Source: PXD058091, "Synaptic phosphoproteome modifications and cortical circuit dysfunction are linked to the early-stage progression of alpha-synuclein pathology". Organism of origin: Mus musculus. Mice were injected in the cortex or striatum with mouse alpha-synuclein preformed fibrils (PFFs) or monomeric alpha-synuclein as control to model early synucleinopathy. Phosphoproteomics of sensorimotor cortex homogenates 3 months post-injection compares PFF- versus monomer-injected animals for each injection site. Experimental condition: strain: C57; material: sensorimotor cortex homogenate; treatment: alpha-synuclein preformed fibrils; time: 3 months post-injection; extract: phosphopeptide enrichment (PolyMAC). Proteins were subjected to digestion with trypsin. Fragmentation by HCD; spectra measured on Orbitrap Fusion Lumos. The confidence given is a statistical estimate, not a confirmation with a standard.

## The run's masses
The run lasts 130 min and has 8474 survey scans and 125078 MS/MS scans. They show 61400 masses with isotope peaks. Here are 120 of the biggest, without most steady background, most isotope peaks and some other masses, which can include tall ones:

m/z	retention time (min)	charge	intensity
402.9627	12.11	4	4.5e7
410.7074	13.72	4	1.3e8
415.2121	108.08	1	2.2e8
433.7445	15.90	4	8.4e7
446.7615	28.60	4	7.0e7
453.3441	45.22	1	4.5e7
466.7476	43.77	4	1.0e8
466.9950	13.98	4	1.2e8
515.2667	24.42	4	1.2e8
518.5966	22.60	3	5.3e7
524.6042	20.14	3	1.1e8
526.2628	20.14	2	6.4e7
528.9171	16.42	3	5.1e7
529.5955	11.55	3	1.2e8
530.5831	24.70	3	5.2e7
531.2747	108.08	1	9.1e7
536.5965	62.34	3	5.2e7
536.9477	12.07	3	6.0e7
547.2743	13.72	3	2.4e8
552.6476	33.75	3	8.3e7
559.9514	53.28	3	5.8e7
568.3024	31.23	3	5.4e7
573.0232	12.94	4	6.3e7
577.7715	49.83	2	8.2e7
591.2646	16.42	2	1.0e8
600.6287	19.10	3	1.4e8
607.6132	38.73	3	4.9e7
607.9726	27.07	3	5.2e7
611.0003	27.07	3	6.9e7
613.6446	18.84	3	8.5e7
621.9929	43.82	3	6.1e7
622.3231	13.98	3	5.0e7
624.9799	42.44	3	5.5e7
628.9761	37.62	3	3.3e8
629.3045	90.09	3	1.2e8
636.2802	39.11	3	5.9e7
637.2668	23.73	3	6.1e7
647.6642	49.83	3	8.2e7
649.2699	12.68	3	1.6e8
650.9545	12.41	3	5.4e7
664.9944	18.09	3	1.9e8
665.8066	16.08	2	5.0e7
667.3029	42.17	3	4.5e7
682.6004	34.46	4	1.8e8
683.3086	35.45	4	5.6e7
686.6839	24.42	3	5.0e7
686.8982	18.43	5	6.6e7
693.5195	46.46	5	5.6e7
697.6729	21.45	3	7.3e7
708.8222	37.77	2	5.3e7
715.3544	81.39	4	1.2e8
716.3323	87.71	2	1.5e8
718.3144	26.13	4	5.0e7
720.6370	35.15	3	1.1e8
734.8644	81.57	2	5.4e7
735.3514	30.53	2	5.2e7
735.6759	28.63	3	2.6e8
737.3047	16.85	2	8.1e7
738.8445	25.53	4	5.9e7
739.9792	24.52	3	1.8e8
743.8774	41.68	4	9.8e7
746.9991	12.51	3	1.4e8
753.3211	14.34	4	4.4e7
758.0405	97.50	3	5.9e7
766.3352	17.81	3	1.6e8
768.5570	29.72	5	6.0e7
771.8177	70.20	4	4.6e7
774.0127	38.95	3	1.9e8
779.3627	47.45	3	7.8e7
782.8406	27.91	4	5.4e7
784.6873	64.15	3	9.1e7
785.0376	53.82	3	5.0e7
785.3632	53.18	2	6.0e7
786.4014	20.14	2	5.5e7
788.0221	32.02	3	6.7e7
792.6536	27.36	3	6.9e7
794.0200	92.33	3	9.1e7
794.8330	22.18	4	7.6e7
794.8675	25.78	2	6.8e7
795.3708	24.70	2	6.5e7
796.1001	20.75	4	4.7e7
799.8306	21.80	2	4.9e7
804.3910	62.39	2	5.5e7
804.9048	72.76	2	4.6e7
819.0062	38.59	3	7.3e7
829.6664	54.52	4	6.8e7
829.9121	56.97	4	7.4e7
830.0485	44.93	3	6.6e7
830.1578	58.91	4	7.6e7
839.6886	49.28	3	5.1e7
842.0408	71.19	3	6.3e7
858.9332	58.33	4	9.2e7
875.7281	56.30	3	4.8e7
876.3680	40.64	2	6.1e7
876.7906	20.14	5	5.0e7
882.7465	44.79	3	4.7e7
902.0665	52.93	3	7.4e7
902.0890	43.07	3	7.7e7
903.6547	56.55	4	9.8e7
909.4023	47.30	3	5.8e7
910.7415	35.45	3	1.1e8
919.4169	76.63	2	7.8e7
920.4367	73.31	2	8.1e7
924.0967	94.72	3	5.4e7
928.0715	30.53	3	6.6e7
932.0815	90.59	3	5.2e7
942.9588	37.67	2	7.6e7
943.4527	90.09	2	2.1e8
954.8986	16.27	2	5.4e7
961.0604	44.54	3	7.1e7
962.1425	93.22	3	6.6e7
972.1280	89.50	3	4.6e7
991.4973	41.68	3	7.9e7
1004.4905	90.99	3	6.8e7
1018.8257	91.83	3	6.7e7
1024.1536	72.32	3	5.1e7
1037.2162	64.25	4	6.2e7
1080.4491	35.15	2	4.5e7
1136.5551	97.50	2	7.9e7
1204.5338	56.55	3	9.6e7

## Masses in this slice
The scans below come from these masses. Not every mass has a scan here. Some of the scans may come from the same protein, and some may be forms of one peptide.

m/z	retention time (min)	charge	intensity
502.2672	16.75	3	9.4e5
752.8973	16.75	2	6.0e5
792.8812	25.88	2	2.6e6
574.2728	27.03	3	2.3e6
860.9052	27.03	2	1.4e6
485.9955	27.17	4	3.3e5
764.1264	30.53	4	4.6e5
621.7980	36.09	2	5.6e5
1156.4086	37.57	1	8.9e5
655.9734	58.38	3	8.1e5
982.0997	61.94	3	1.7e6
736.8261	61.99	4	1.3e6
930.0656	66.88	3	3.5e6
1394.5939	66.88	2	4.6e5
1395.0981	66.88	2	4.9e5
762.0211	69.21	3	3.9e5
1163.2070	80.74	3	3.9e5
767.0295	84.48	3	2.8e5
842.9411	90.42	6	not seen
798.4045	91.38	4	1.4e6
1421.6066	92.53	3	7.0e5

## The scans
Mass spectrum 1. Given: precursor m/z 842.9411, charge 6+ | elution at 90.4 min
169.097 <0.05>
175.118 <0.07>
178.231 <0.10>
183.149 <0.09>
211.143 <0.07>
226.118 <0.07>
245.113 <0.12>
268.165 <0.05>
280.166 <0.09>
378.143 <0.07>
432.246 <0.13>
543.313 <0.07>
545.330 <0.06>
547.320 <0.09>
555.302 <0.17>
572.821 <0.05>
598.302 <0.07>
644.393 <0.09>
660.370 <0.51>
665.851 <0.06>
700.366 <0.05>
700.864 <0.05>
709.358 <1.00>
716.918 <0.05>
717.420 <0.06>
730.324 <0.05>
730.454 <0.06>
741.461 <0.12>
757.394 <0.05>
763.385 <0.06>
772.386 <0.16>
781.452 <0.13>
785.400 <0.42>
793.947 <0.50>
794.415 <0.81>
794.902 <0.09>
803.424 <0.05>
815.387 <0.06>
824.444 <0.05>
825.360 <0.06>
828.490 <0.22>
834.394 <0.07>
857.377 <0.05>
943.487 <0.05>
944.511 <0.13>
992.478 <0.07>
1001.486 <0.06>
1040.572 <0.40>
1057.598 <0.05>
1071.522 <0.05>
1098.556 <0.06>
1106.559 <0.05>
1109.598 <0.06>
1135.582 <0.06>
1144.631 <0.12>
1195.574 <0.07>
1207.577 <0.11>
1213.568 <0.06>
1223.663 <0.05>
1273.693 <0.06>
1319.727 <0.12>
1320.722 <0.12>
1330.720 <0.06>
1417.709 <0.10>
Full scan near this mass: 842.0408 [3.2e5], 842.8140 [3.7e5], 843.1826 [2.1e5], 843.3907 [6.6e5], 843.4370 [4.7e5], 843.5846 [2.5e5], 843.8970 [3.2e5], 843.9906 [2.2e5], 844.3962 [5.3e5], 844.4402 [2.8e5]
Interpretation: unidentified

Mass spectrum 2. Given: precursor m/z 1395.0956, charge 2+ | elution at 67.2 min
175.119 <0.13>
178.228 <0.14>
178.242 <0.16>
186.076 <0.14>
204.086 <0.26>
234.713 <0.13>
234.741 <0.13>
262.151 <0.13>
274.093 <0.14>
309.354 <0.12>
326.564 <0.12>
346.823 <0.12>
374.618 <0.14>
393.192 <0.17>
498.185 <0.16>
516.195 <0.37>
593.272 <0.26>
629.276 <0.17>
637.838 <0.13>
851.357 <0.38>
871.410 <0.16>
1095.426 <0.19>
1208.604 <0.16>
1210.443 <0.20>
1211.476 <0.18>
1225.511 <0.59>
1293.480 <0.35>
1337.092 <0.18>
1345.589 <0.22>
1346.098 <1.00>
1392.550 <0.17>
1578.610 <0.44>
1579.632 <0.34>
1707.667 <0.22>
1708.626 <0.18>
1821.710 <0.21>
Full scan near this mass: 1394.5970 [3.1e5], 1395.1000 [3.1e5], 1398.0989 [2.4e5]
Interpretation: KLPSESDLLEGEVT(+79.97)DEDEEAEMSR with an M+1 precursor
Confidence in the match: high
Fragment ions:
y1	175.119
y2	262.151
y3	393.192
int(PSESD)	516.195
y5	593.272
int(PSESDL)	629.276
y7	851.357
y9	1095.426
y11-H3PO4	1293.480
y12-H3PO4	1392.550
y14-H3PO4	1578.610
y15-H3PO4	1707.667

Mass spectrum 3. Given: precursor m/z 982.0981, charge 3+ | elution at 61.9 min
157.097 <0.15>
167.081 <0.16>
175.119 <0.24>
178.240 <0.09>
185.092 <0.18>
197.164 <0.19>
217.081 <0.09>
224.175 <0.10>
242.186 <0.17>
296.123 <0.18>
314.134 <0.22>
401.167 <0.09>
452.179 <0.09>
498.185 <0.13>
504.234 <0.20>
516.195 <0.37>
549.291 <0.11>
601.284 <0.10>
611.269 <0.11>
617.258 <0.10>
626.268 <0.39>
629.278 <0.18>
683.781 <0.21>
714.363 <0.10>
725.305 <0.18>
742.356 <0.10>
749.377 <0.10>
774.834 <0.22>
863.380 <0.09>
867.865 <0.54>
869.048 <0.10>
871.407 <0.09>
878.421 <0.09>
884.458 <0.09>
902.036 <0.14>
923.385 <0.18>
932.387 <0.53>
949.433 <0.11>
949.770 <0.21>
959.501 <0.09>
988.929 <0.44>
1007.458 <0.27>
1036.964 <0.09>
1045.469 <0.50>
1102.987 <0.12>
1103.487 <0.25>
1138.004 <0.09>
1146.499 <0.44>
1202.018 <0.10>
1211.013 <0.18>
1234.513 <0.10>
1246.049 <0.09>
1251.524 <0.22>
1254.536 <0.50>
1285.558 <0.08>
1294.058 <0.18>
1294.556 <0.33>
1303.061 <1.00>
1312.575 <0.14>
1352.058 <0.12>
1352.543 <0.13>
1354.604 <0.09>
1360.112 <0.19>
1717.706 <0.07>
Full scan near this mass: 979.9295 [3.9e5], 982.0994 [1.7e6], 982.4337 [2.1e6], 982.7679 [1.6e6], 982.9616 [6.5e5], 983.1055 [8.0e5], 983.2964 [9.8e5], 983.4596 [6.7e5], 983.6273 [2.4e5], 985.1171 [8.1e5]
Interpretation: KLPSESDLLEGEVT(+79.97)DEDEEAEMSRR
Confidence in the match: very high
Fragment ions:
int(PS-CO)	157.097
int(PS-H2O)	167.081
y1	175.119
int(PS)	185.092
int(SE)	217.081
b2-H2O	224.175
b2	242.186
int(PSE-H2O)	296.123
int(PSE)	314.134
int(PSES)	401.167
y8^2	504.234
int(PSESD)	516.195
y4	549.291
y10-H2O^2	617.258
y10^2	626.268
int(PSESDL)	629.278
y11^2	683.781
y12-H3PO4^2	725.305
y6	749.377
y13-H3PO4^2	774.834
y15-H3PO4^2	867.865
y7	878.421
y16-H3PO4^2	932.387
prec-H3PO4^3	949.433
prec-H3PO4^3+i	949.770
y17-H3PO4^2	988.929
y8	1007.458
y18-H3PO4^2	1045.469
y19-H3PO4^2	1102.987
y19-H3PO4^2+i	1103.487
y20-H3PO4^2	1146.499
y21-H3PO4^2	1211.013
y10-NH3	1234.513
y10	1251.524
y22-H3PO4^2	1254.536
y23-H3PO4^2	1303.061
y23^2	1352.058

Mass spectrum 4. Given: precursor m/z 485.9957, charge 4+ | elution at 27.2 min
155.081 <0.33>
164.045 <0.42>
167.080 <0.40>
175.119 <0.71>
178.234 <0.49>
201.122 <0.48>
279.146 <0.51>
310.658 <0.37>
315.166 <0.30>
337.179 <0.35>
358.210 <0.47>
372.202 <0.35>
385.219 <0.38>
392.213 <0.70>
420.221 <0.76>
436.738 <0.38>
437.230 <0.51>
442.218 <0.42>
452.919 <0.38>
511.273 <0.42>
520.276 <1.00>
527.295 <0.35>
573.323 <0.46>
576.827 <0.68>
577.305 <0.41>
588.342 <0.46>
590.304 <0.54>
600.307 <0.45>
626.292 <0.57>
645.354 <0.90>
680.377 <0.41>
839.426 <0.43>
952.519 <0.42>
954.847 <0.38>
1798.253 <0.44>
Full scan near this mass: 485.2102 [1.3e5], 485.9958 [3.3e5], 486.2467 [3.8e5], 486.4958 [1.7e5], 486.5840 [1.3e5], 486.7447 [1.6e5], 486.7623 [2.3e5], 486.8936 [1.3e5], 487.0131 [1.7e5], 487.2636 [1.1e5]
Interpretation: KTHSS(+79.97)PALSLGHGPVTGSK
Confidence in the match: low
Next best: KTHS(+79.97)SPALSLGHGPVTGSK, very low; KT(+79.97)HSSPALSLGHGPVTGSK, very low
The peaks do not settle the modification site.
Fragment ions (first sequence):
b6-H3PO4^2	310.658
y4	392.213
y9^2	420.221
y11-H2O^2	511.273
y11^2	520.276
y12^2	576.827
y6	588.342
y7	645.354
y9	839.426
y10	952.519

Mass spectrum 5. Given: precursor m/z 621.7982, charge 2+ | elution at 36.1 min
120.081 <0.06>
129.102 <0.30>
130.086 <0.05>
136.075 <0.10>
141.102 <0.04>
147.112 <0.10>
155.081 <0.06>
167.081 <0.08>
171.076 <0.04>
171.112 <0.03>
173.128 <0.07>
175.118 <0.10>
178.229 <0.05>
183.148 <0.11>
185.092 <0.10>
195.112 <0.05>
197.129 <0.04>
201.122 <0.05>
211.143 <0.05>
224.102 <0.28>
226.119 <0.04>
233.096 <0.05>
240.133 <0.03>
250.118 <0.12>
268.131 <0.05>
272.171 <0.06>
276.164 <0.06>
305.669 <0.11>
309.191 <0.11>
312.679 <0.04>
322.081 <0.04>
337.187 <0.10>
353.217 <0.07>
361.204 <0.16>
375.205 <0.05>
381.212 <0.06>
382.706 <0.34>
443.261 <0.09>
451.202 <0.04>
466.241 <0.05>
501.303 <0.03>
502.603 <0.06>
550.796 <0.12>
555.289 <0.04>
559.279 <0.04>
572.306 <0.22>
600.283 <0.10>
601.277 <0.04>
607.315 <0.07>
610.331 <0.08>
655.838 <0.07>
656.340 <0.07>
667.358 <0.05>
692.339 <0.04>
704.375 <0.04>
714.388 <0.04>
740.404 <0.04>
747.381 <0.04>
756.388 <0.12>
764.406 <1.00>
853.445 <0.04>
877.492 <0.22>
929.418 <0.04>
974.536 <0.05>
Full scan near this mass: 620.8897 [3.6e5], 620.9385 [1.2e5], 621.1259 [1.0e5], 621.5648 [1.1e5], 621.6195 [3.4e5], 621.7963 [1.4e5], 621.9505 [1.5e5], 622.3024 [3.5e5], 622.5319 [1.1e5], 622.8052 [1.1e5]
Interpretation: ST(+79.97)PLPGPPGSPR
Confidence in the match: moderate
Next best: S(+79.97)TPLPGPPGSPR, very low
The peaks do not settle the modification site.
Fragment ions (first sequence):
b2-H3PO4	171.076
y1	175.118
b3-H3PO4	268.131
y2	272.171
y6^2	305.669
b4-H3PO4	381.212
y8^2	382.706
y6	610.331
y7	667.358
y8-NH3	747.381
y8	764.406
y9	877.492
y10	974.536

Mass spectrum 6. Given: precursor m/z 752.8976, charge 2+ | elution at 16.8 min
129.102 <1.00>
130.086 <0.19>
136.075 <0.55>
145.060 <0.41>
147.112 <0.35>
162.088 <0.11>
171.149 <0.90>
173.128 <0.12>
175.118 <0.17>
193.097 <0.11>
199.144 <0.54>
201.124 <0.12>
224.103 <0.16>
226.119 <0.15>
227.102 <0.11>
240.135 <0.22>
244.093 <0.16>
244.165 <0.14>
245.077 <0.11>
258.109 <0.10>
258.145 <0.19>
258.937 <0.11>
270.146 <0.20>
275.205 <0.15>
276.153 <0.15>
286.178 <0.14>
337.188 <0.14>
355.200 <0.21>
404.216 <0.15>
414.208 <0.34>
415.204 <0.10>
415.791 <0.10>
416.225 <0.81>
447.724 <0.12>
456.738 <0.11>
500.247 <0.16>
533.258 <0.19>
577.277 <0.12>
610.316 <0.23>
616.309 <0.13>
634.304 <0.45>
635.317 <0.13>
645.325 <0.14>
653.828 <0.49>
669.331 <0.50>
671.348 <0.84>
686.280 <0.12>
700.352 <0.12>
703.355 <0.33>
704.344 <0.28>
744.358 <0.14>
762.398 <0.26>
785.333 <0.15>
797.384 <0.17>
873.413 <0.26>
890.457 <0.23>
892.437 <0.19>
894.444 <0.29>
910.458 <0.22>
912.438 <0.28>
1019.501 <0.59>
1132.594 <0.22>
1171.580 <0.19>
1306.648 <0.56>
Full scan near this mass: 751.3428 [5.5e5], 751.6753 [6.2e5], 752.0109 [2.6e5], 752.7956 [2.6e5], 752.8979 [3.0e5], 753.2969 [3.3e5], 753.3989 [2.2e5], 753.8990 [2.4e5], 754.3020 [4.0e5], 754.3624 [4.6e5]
Interpretation: VVSSIEQKTEGAEK
Confidence in the match: very high
Fragment ions:
y1-H2O	129.102
y1-NH3	130.086
y1	147.112
a2	171.149
b2	199.144
int(EGA)	258.109
y2-H2O	258.145
y2	276.153
b3	286.178
b4-H2O	355.200
y4	404.216
y5	533.258
y11^2	610.316
y6	634.304
y12-NH3^2	645.325
y12^2	653.828
y13^2	703.355
y7	762.398
y8	890.457
y9	1019.501
y10	1132.594
y12	1306.648

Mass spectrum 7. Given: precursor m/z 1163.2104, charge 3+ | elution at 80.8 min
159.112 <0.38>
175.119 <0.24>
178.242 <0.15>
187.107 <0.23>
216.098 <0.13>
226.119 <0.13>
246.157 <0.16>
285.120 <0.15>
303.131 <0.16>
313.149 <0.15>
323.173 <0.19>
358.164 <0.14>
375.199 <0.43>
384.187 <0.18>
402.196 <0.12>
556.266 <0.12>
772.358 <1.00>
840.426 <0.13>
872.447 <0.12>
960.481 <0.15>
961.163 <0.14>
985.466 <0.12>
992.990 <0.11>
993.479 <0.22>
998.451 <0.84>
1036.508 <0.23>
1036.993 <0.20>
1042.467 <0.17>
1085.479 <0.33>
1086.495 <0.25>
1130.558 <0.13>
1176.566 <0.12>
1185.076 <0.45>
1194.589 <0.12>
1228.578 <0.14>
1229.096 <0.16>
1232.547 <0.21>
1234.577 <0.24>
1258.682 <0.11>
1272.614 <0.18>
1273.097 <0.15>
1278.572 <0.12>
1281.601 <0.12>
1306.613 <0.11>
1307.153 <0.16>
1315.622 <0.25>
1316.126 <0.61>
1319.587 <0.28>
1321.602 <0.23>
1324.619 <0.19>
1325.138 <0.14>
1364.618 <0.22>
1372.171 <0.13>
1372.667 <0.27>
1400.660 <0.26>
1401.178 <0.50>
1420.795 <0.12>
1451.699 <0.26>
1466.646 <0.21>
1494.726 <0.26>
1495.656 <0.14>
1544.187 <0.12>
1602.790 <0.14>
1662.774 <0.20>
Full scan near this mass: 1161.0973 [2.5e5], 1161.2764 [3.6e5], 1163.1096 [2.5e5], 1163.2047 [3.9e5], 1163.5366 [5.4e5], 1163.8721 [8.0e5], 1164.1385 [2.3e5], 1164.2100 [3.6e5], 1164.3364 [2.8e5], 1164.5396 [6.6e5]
Interpretation: SVSGASTGLSSSPLSSPRS(+79.97)PVFSFSPEPGAGDEAR
Confidence in the match: high
Next best: SVSGASTGLSSSPLSS(+79.97)PRSPVFSFSPEPGAGDEAR, very low
The peaks do not settle the modification site.
Fragment ions (first sequence):
a2	159.112
y1	175.119
b2	187.107
int(SGA)	216.098
int(PGA)	226.119
y2	246.157
int(SGAS)	303.131
b4-H2O	313.149
y3	375.199
b5-H2O	384.187
b5	402.196
y8	772.358
y19-H3PO4^2	992.990
y10	998.451
y20-H3PO4^2	1036.508
y11	1085.479
prec-H3PO4^3	1130.558
y23-H3PO4^2	1185.076
y24-H3PO4^2	1228.578
y12	1232.547
y26-H3PO4^2	1315.622
y26-H3PO4^2+i	1316.126
y13	1319.587
y26^2	1364.618
y27-H3PO4^2	1372.171
y27-H3PO4^2+i	1372.667
y28-H3PO4^2	1400.660
y14	1466.646
y30-H3PO4^2	1494.726
y16	1662.774

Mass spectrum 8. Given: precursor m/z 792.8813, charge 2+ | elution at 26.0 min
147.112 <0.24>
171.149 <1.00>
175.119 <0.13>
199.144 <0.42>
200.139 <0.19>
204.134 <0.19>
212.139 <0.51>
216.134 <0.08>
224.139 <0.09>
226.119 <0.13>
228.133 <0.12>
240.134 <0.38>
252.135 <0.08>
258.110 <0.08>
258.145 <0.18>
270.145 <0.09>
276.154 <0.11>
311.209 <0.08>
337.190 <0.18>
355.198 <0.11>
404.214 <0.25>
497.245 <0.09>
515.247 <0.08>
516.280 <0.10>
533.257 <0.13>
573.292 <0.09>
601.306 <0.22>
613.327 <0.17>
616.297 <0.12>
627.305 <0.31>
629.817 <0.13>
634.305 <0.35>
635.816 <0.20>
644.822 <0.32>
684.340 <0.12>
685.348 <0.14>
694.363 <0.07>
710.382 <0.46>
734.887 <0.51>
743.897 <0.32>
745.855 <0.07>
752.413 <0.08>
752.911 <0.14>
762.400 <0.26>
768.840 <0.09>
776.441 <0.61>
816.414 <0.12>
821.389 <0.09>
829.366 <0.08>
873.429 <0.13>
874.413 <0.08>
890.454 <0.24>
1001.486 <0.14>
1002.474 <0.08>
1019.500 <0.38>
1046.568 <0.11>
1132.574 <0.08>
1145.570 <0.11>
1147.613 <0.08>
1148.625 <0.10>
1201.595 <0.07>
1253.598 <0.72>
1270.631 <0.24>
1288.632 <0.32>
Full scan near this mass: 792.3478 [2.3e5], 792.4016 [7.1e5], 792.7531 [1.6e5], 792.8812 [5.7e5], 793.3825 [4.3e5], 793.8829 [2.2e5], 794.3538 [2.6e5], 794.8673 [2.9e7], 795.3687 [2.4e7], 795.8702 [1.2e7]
Relative to scan 6, the neutral mass is about 79.97 Da heavier. Recurring here: that scan's y2, y4, y5, y6, y7, y8, y9 and y10.
Interpretation: VVSS(+79.97)IEQKTEGAEK
Confidence in the match: high
Next best: VVS(+79.97)SIEQKTEGAEK, very low
The peaks do not settle the modification site.
Fragment ions (first sequence):
y1	147.112
a2	171.149
b2	199.144
int(EQ)	258.110
y2-H2O	258.145
y2	276.154
b4-H3PO4	355.198
y4	404.214
y5-H2O	515.247
y5	533.257
y11-H3PO4^2	601.306
y6-H2O	616.297
y6	634.305
y12-H3PO4^2	644.822
y13-H3PO4^2	694.363
prec-H3PO4^2	743.897
y7	762.400
y8-NH3	873.429
y8	890.454
y9-H2O	1001.486
y9-NH3	1002.474
y9	1019.500
y10	1132.574
y11-H3PO4	1201.595
y12-H3PO4	1288.632

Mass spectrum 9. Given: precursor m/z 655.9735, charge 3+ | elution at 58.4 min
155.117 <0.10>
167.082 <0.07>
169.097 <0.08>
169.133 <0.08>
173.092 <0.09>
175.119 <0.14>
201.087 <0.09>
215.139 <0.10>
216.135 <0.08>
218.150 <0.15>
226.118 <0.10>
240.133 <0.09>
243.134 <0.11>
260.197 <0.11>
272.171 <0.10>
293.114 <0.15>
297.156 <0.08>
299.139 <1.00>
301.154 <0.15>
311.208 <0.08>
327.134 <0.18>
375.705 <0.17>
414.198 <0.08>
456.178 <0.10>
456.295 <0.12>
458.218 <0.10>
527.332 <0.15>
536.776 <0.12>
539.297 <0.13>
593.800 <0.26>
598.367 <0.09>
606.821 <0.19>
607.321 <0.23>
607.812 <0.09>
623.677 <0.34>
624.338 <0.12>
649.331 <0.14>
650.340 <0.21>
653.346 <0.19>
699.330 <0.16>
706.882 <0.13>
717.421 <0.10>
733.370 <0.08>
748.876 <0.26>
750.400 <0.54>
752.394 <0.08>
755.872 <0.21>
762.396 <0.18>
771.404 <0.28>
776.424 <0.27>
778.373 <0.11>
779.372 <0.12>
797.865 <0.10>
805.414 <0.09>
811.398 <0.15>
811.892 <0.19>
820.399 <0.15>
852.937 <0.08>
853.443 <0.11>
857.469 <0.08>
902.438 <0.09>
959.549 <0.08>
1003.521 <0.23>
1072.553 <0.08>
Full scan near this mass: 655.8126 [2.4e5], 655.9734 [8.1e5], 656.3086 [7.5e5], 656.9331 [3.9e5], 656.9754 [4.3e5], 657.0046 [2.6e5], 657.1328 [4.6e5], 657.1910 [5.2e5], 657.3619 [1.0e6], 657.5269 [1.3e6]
Interpretation: YYEILNS(+79.97)PEKAC(+57.02)SLAK
Confidence in the match: very high
Fragment ions:
int(EI-CO)	215.139
y2	218.150
int(EI)	243.134
int(YE)	293.114
a2	299.139
b2	327.134
b3	456.178
y10-H3PO4^2	536.776
y11-H3PO4^2	593.800
y6	649.331
y12-H3PO4^2	650.340
y12^2	699.330
y13-H3PO4^2	706.882
y13^2	755.872
y14-H3PO4^2	771.404
b6-H2O	778.373
y14-H2O^2	811.398
y14-H2O^2+i	811.892
y14^2	820.399
y15-H3PO4^2	852.937
y15-H3PO4^2+i	853.443
y9	1003.521
y10-H3PO4	1072.553

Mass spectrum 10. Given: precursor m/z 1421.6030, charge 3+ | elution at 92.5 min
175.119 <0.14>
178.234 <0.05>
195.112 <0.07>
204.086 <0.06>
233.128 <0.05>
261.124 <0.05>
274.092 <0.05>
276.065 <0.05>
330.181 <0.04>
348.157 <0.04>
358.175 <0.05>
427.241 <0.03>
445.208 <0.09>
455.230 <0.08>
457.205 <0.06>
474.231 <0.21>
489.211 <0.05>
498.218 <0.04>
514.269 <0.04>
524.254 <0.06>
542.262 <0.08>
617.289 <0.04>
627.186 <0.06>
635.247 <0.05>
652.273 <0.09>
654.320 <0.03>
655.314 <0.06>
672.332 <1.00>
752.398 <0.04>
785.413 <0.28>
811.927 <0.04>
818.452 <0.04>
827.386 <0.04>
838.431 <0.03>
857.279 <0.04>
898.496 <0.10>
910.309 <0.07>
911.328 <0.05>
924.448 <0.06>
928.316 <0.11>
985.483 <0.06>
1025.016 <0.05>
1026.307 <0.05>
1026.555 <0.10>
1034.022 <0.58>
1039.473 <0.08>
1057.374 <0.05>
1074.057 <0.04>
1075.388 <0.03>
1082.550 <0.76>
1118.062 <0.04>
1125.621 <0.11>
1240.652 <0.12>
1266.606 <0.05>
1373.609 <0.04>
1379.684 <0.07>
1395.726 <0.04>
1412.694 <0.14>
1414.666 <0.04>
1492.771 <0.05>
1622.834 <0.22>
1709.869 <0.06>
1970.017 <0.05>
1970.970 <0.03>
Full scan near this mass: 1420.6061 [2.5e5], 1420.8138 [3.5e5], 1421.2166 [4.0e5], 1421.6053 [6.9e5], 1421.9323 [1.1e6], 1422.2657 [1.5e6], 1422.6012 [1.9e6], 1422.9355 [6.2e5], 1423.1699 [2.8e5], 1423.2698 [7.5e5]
Interpretation: DC(+57.02)FPYNNYPDS(+79.97)DDDTEAPPPYSPIGDDVQLLPTPSDR
Confidence in the match: low
Next best: DC(+57.02)FPYNNYPDSDDDT(+79.97)EAPPPYSPIGDDVQLLPTPSDR, very low; DC(+57.02)FPYNNY(+79.97)PDSDDDTEAPPPYSPIGDDVQLLPTPSDR, very low
The peaks do not settle the modification site.
Fragment ions (first sequence):
y1	175.119
int(PP)	195.112
int(PY-CO)	233.128
int(PY)	261.124
b2	276.065
int(PYS)	348.157
int(PPY)	358.175
int(PPYS)	445.208
int(PPPY)	455.230
y4-NH3	457.205
y4	474.231
int(PYNN)	489.211
int(PIGDD)	498.218
int(PPPYS)	542.262
int(PYNNY)	652.273
y6-H2O	654.320
y6-NH3	655.314
y6	672.332
y7	785.413
y15^2	811.927
y8	898.496
b7	911.328
y18^2	985.483
y19-H2O^2	1025.016
y9	1026.555
y19^2	1034.022
b8-NH3	1057.374
y20^2	1082.550
y21^2	1118.062
y10	1125.621
y11	1240.652
y13	1412.694
y15	1622.834
y16	1709.869

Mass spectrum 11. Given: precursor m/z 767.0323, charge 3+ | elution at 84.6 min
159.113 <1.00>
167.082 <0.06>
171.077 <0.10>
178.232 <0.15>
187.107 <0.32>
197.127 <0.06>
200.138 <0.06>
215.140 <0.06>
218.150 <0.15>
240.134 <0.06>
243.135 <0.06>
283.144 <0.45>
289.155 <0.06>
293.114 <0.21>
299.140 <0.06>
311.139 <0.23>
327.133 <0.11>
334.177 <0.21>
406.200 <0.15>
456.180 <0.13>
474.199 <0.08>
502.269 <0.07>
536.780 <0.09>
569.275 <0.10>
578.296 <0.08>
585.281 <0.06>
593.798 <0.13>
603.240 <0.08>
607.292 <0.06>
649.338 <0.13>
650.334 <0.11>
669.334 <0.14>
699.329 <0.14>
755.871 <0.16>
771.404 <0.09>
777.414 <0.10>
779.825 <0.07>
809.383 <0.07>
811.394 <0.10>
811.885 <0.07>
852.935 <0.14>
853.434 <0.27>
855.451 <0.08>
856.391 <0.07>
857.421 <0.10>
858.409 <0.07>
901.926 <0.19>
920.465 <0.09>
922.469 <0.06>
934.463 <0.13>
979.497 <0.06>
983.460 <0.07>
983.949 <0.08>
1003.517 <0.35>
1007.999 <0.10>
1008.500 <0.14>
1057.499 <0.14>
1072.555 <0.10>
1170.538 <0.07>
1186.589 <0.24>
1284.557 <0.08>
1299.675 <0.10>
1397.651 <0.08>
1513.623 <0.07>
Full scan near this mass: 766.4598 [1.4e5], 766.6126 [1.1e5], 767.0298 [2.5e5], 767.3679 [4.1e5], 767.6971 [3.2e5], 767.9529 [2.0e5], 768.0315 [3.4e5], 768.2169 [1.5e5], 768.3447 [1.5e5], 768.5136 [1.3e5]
Relative to scan 9, the neutral mass is about 333.18 Da heavier. Recurring here: that scan's y2, y6, y9, y12^2 and y13^2.
Interpretation: SVFYYEILNS(+79.97)PEKAC(+57.02)SLAK
Confidence in the match: very high
Fragment ions:
a2	159.113
b2	187.107
y2-H2O	200.138
int(EI-CO)	215.140
y2	218.150
int(EI)	243.135
int(FY-CO)	283.144
int(YE)	293.114
int(YY-CO)	299.140
int(FY)	311.139
int(YY)	327.133
b3	334.177
int(YEI)	406.200
int(YYE)	456.180
y9^2	502.269
y10-H3PO4^2	536.780
y5	578.296
y11-H3PO4^2	593.798
y6	649.338
y12-H3PO4^2	650.334
y12^2	699.329
y13^2	755.871
y14-H3PO4^2	771.404
y7	777.414
y14-H2O^2	811.394
y14-NH3^2	811.885
y15-H3PO4^2	852.935
y15-H3PO4^2+i	853.434
y15^2	901.926
y16-H3PO4^2	934.463
y16^2	983.460
y9	1003.517
y17-H3PO4^2	1007.999
y17-H3PO4^2+i	1008.500
y10-H3PO4	1072.555
y10	1170.538
y11-H3PO4	1186.589
y11	1284.557
y12-H3PO4	1299.675
y12	1397.651

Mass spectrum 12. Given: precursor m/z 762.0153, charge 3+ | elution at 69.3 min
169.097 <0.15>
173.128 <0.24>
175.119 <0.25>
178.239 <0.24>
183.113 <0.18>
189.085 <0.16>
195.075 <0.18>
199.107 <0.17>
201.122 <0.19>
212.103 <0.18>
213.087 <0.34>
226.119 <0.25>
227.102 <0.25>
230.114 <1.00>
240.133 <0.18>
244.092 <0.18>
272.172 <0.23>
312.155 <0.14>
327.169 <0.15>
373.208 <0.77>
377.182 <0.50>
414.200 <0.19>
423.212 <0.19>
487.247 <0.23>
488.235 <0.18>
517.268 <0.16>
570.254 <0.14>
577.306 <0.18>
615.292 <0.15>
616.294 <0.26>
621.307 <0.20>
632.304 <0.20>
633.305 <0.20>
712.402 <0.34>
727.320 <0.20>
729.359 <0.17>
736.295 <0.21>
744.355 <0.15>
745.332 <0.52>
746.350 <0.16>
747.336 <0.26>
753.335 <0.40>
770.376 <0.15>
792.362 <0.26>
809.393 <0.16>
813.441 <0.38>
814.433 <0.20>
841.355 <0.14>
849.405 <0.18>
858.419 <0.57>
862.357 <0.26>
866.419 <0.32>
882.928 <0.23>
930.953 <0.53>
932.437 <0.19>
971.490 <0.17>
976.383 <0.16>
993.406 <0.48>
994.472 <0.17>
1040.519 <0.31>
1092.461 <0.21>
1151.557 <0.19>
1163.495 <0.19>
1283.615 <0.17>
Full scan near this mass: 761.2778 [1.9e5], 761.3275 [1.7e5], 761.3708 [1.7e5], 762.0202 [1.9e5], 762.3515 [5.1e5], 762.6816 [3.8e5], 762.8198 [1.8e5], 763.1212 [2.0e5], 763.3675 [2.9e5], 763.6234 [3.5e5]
Interpretation: TQFLSPTQNES(+79.97)LLEENPEK
Confidence in the match: high
Fragment ions:
b2-H2O	212.103
b2-NH3	213.087
b2	230.114
int(PTQ)	327.169
y3	373.208
b3	377.182
int(SPTQ)	414.200
y4	487.247
int(PTQNE)	570.254
y5	616.294
y6-H2O	727.320
prec-H3PO4^3	729.359
y6	745.332
y7	858.419
y9-H3PO4	1040.519
y11-H3PO4	1283.615

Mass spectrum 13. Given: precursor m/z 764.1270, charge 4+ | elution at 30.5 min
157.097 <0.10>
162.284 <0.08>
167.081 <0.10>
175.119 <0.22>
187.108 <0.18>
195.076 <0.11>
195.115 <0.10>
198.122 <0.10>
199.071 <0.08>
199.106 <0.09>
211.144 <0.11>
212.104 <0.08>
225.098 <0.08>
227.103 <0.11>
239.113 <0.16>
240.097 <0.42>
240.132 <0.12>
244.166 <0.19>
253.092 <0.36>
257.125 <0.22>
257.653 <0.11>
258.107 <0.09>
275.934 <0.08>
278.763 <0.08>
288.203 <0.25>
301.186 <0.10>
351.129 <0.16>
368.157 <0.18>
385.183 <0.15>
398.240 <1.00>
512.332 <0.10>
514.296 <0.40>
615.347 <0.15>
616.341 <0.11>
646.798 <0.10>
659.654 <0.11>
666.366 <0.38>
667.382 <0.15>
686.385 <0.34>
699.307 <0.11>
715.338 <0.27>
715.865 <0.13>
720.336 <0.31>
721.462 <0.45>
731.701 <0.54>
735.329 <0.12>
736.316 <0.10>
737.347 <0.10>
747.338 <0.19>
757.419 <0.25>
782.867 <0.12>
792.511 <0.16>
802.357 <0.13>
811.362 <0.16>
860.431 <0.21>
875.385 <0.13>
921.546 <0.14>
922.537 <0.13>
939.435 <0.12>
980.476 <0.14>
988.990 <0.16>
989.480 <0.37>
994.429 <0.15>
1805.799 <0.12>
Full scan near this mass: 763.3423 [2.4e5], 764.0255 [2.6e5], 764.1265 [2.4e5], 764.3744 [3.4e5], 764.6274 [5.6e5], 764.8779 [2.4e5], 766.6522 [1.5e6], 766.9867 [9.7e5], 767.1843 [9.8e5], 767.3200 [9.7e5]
Interpretation: DHGGGGGGKEQQQQQQQQQQEAPLIPGPK
Confidence in the match: high
Fragment ions:
a2	225.098
y2	244.166
b2	253.092
y3	301.186
int(QQQ)	385.183
y4	398.240
y7	721.462
y8	792.511
b16-NH3^2	802.357
y9	921.546
b19-NH3^2	994.429

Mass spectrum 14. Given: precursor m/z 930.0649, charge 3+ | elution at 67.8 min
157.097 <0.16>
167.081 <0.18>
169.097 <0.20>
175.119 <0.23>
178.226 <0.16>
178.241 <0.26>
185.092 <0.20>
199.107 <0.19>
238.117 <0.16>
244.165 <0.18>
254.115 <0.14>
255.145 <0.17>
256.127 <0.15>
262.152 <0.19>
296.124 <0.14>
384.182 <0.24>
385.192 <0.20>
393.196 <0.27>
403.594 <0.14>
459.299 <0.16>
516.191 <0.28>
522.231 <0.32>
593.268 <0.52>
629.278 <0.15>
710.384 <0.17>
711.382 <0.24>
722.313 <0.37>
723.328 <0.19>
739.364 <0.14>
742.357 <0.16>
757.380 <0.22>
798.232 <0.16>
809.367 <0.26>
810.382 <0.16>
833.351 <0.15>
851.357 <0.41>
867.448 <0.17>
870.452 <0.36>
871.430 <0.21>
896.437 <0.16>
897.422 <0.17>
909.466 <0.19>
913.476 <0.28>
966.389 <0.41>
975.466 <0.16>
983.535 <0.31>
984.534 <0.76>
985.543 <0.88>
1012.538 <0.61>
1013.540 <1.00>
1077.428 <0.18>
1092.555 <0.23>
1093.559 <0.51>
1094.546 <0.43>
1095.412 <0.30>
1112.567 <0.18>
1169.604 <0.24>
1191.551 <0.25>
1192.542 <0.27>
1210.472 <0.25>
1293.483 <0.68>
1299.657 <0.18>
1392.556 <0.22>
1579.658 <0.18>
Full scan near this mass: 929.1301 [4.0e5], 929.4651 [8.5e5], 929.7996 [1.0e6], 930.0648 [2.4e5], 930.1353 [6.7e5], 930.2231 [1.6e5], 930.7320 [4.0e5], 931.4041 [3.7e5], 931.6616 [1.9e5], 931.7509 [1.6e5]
Against scan 3, the neutral mass is about 156.10 Da lighter. The peaks in common include scan 3's y1. Moved by the same mass: that scan's y4 to 393.196 (y3 here), y6 to 593.268 (y5 here), y7 to 722.313 (y6 here), y8 to 851.357 (y7 here), y10 to 1095.412 (y9 here).
Interpretation: KLPSESDLLEGEVT(+79.97)DEDEEAEMSR
Confidence in the match: very high
Fragment ions:
y1	175.119
y2	262.152
y3	393.196
int(PSESD)	516.191
y4	522.231
y5	593.268
int(PSESDL)	629.278
y6	722.313
b7-H2O	739.364
b7	757.380
y7-H2O	833.351
y7	851.357
b8	870.452
prec-H3PO4^3	897.422
y8	966.389
b9	983.535
y9-H2O	1077.428
y9	1095.412
b10	1112.567
b11	1169.604
y10	1210.472
y11-H3PO4	1293.483
y12-H3PO4	1392.556

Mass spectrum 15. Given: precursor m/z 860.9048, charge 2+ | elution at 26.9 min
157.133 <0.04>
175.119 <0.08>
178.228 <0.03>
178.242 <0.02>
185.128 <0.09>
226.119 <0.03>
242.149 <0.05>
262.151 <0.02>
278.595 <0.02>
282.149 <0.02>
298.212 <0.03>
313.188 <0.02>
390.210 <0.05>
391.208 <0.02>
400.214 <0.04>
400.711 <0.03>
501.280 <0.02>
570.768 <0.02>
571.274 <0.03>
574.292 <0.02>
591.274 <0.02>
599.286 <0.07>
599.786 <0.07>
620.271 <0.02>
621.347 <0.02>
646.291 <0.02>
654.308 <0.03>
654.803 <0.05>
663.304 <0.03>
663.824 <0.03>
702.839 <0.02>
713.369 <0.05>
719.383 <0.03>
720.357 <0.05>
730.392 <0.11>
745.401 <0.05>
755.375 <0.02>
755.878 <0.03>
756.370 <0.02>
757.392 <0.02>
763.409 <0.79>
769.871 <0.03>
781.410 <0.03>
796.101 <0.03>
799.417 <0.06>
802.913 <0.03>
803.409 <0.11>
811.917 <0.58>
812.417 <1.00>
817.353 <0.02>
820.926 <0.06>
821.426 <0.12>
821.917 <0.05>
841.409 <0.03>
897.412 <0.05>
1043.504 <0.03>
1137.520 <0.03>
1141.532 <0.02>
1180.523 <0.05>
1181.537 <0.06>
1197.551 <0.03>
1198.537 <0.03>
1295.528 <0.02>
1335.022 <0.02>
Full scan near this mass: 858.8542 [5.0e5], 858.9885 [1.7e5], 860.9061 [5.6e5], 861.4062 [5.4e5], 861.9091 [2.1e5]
Interpretation: LAIQGPEDS(+79.97)PSRQSR
Confidence in the match: very high
Fragment ions:
a2	157.133
y1	175.119
b2	185.128
y2	262.151
b3	298.212
int(AIQ)	313.188
y3	390.210
y7-H3PO4^2	400.214
y10-H3PO4^2	570.768
y11-H3PO4^2	599.286
y11-H3PO4^2+i	599.786
y12-H3PO4^2	663.304
y6-NH3	713.369
y6	730.392
y14-H3PO4^2	755.375
y14-H3PO4^2+i	755.878
y7-H3PO4	799.417
prec-H3PO4^2	811.917
prec-H3PO4^2+i	812.417
y11-H3PO4	1197.551
y11	1295.528

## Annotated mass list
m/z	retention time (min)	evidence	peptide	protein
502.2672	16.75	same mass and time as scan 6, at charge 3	VVSSIEQKTEGAEK	Ywhaz
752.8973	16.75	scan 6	VVSSIEQKTEGAEK	Ywhaz
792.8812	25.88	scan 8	VVSS(+79.97)IEQKTEGAEK (site uncertain)	Ywhaz
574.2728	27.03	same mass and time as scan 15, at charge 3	LAIQGPEDS(+79.97)PSRQSR	Mlf2
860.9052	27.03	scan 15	LAIQGPEDS(+79.97)PSRQSR	Mlf2
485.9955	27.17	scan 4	KTHSS(+79.97)PALSLGHGPVTGSK (site uncertain)	Psd2
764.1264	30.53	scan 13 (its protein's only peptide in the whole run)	DHGGGGGGKEQQQQQQQQQQEAPLIPGPK	Prdm8 (rests on one peptide)
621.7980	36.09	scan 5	ST(+79.97)PLPGPPGSPR (site uncertain)	Brsk1
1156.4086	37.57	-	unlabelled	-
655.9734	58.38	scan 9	YYEILNS(+79.97)PEKAC(+57.02)SLAK	Ywhaz (or a close relative)
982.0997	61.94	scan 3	KLPSESDLLEGEVT(+79.97)DEDEEAEMSRR	Plcl1
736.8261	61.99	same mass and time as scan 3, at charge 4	KLPSESDLLEGEVT(+79.97)DEDEEAEMSRR	Plcl1
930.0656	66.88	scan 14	KLPSESDLLEGEVT(+79.97)DEDEEAEMSR	Plcl1
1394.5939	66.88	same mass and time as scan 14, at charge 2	KLPSESDLLEGEVT(+79.97)DEDEEAEMSR	Plcl1
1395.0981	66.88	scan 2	KLPSESDLLEGEVT(+79.97)DEDEEAEMSR with an M+1 precursor	Plcl1
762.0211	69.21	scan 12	TQFLSPTQNES(+79.97)LLEENPEK	Ap3b2
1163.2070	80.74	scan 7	SVSGASTGLSSSPLSSPRS(+79.97)PVFSFSPEPGAGDEAR (site uncertain)	Brsk1
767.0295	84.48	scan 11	SVFYYEILNS(+79.97)PEKAC(+57.02)SLAK	Ywhaz (or a close relative)
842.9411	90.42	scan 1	unlabelled	-
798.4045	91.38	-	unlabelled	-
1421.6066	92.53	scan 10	DC(+57.02)FPYNNYPDS(+79.97)DDDTEAPPPYSPIGDDVQLLPTPSDR (site uncertain)	Arhgap5

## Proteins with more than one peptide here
- Scans 2, 3 and 14: 2 peptides of Inactive phospholipase C-like protein 1 (Plcl1, Q3USB7). These scans cover residues 544-568 of its 1096 residues.
- Scans 5 and 7: 2 peptides of Serine/threonine-protein kinase BRSK1 (Brsk1, Q5RJI5). These scans cover residues 432-466 and 499-510 of its 778 residues.
- Scans 6, 8, 9 and 11: 3 peptides of 14-3-3 protein zeta/delta (Ywhaz, P63101). These scans cover residues 61-74 and 175-193 of its 245 residues. 2 of the peptides could also come from a close relative.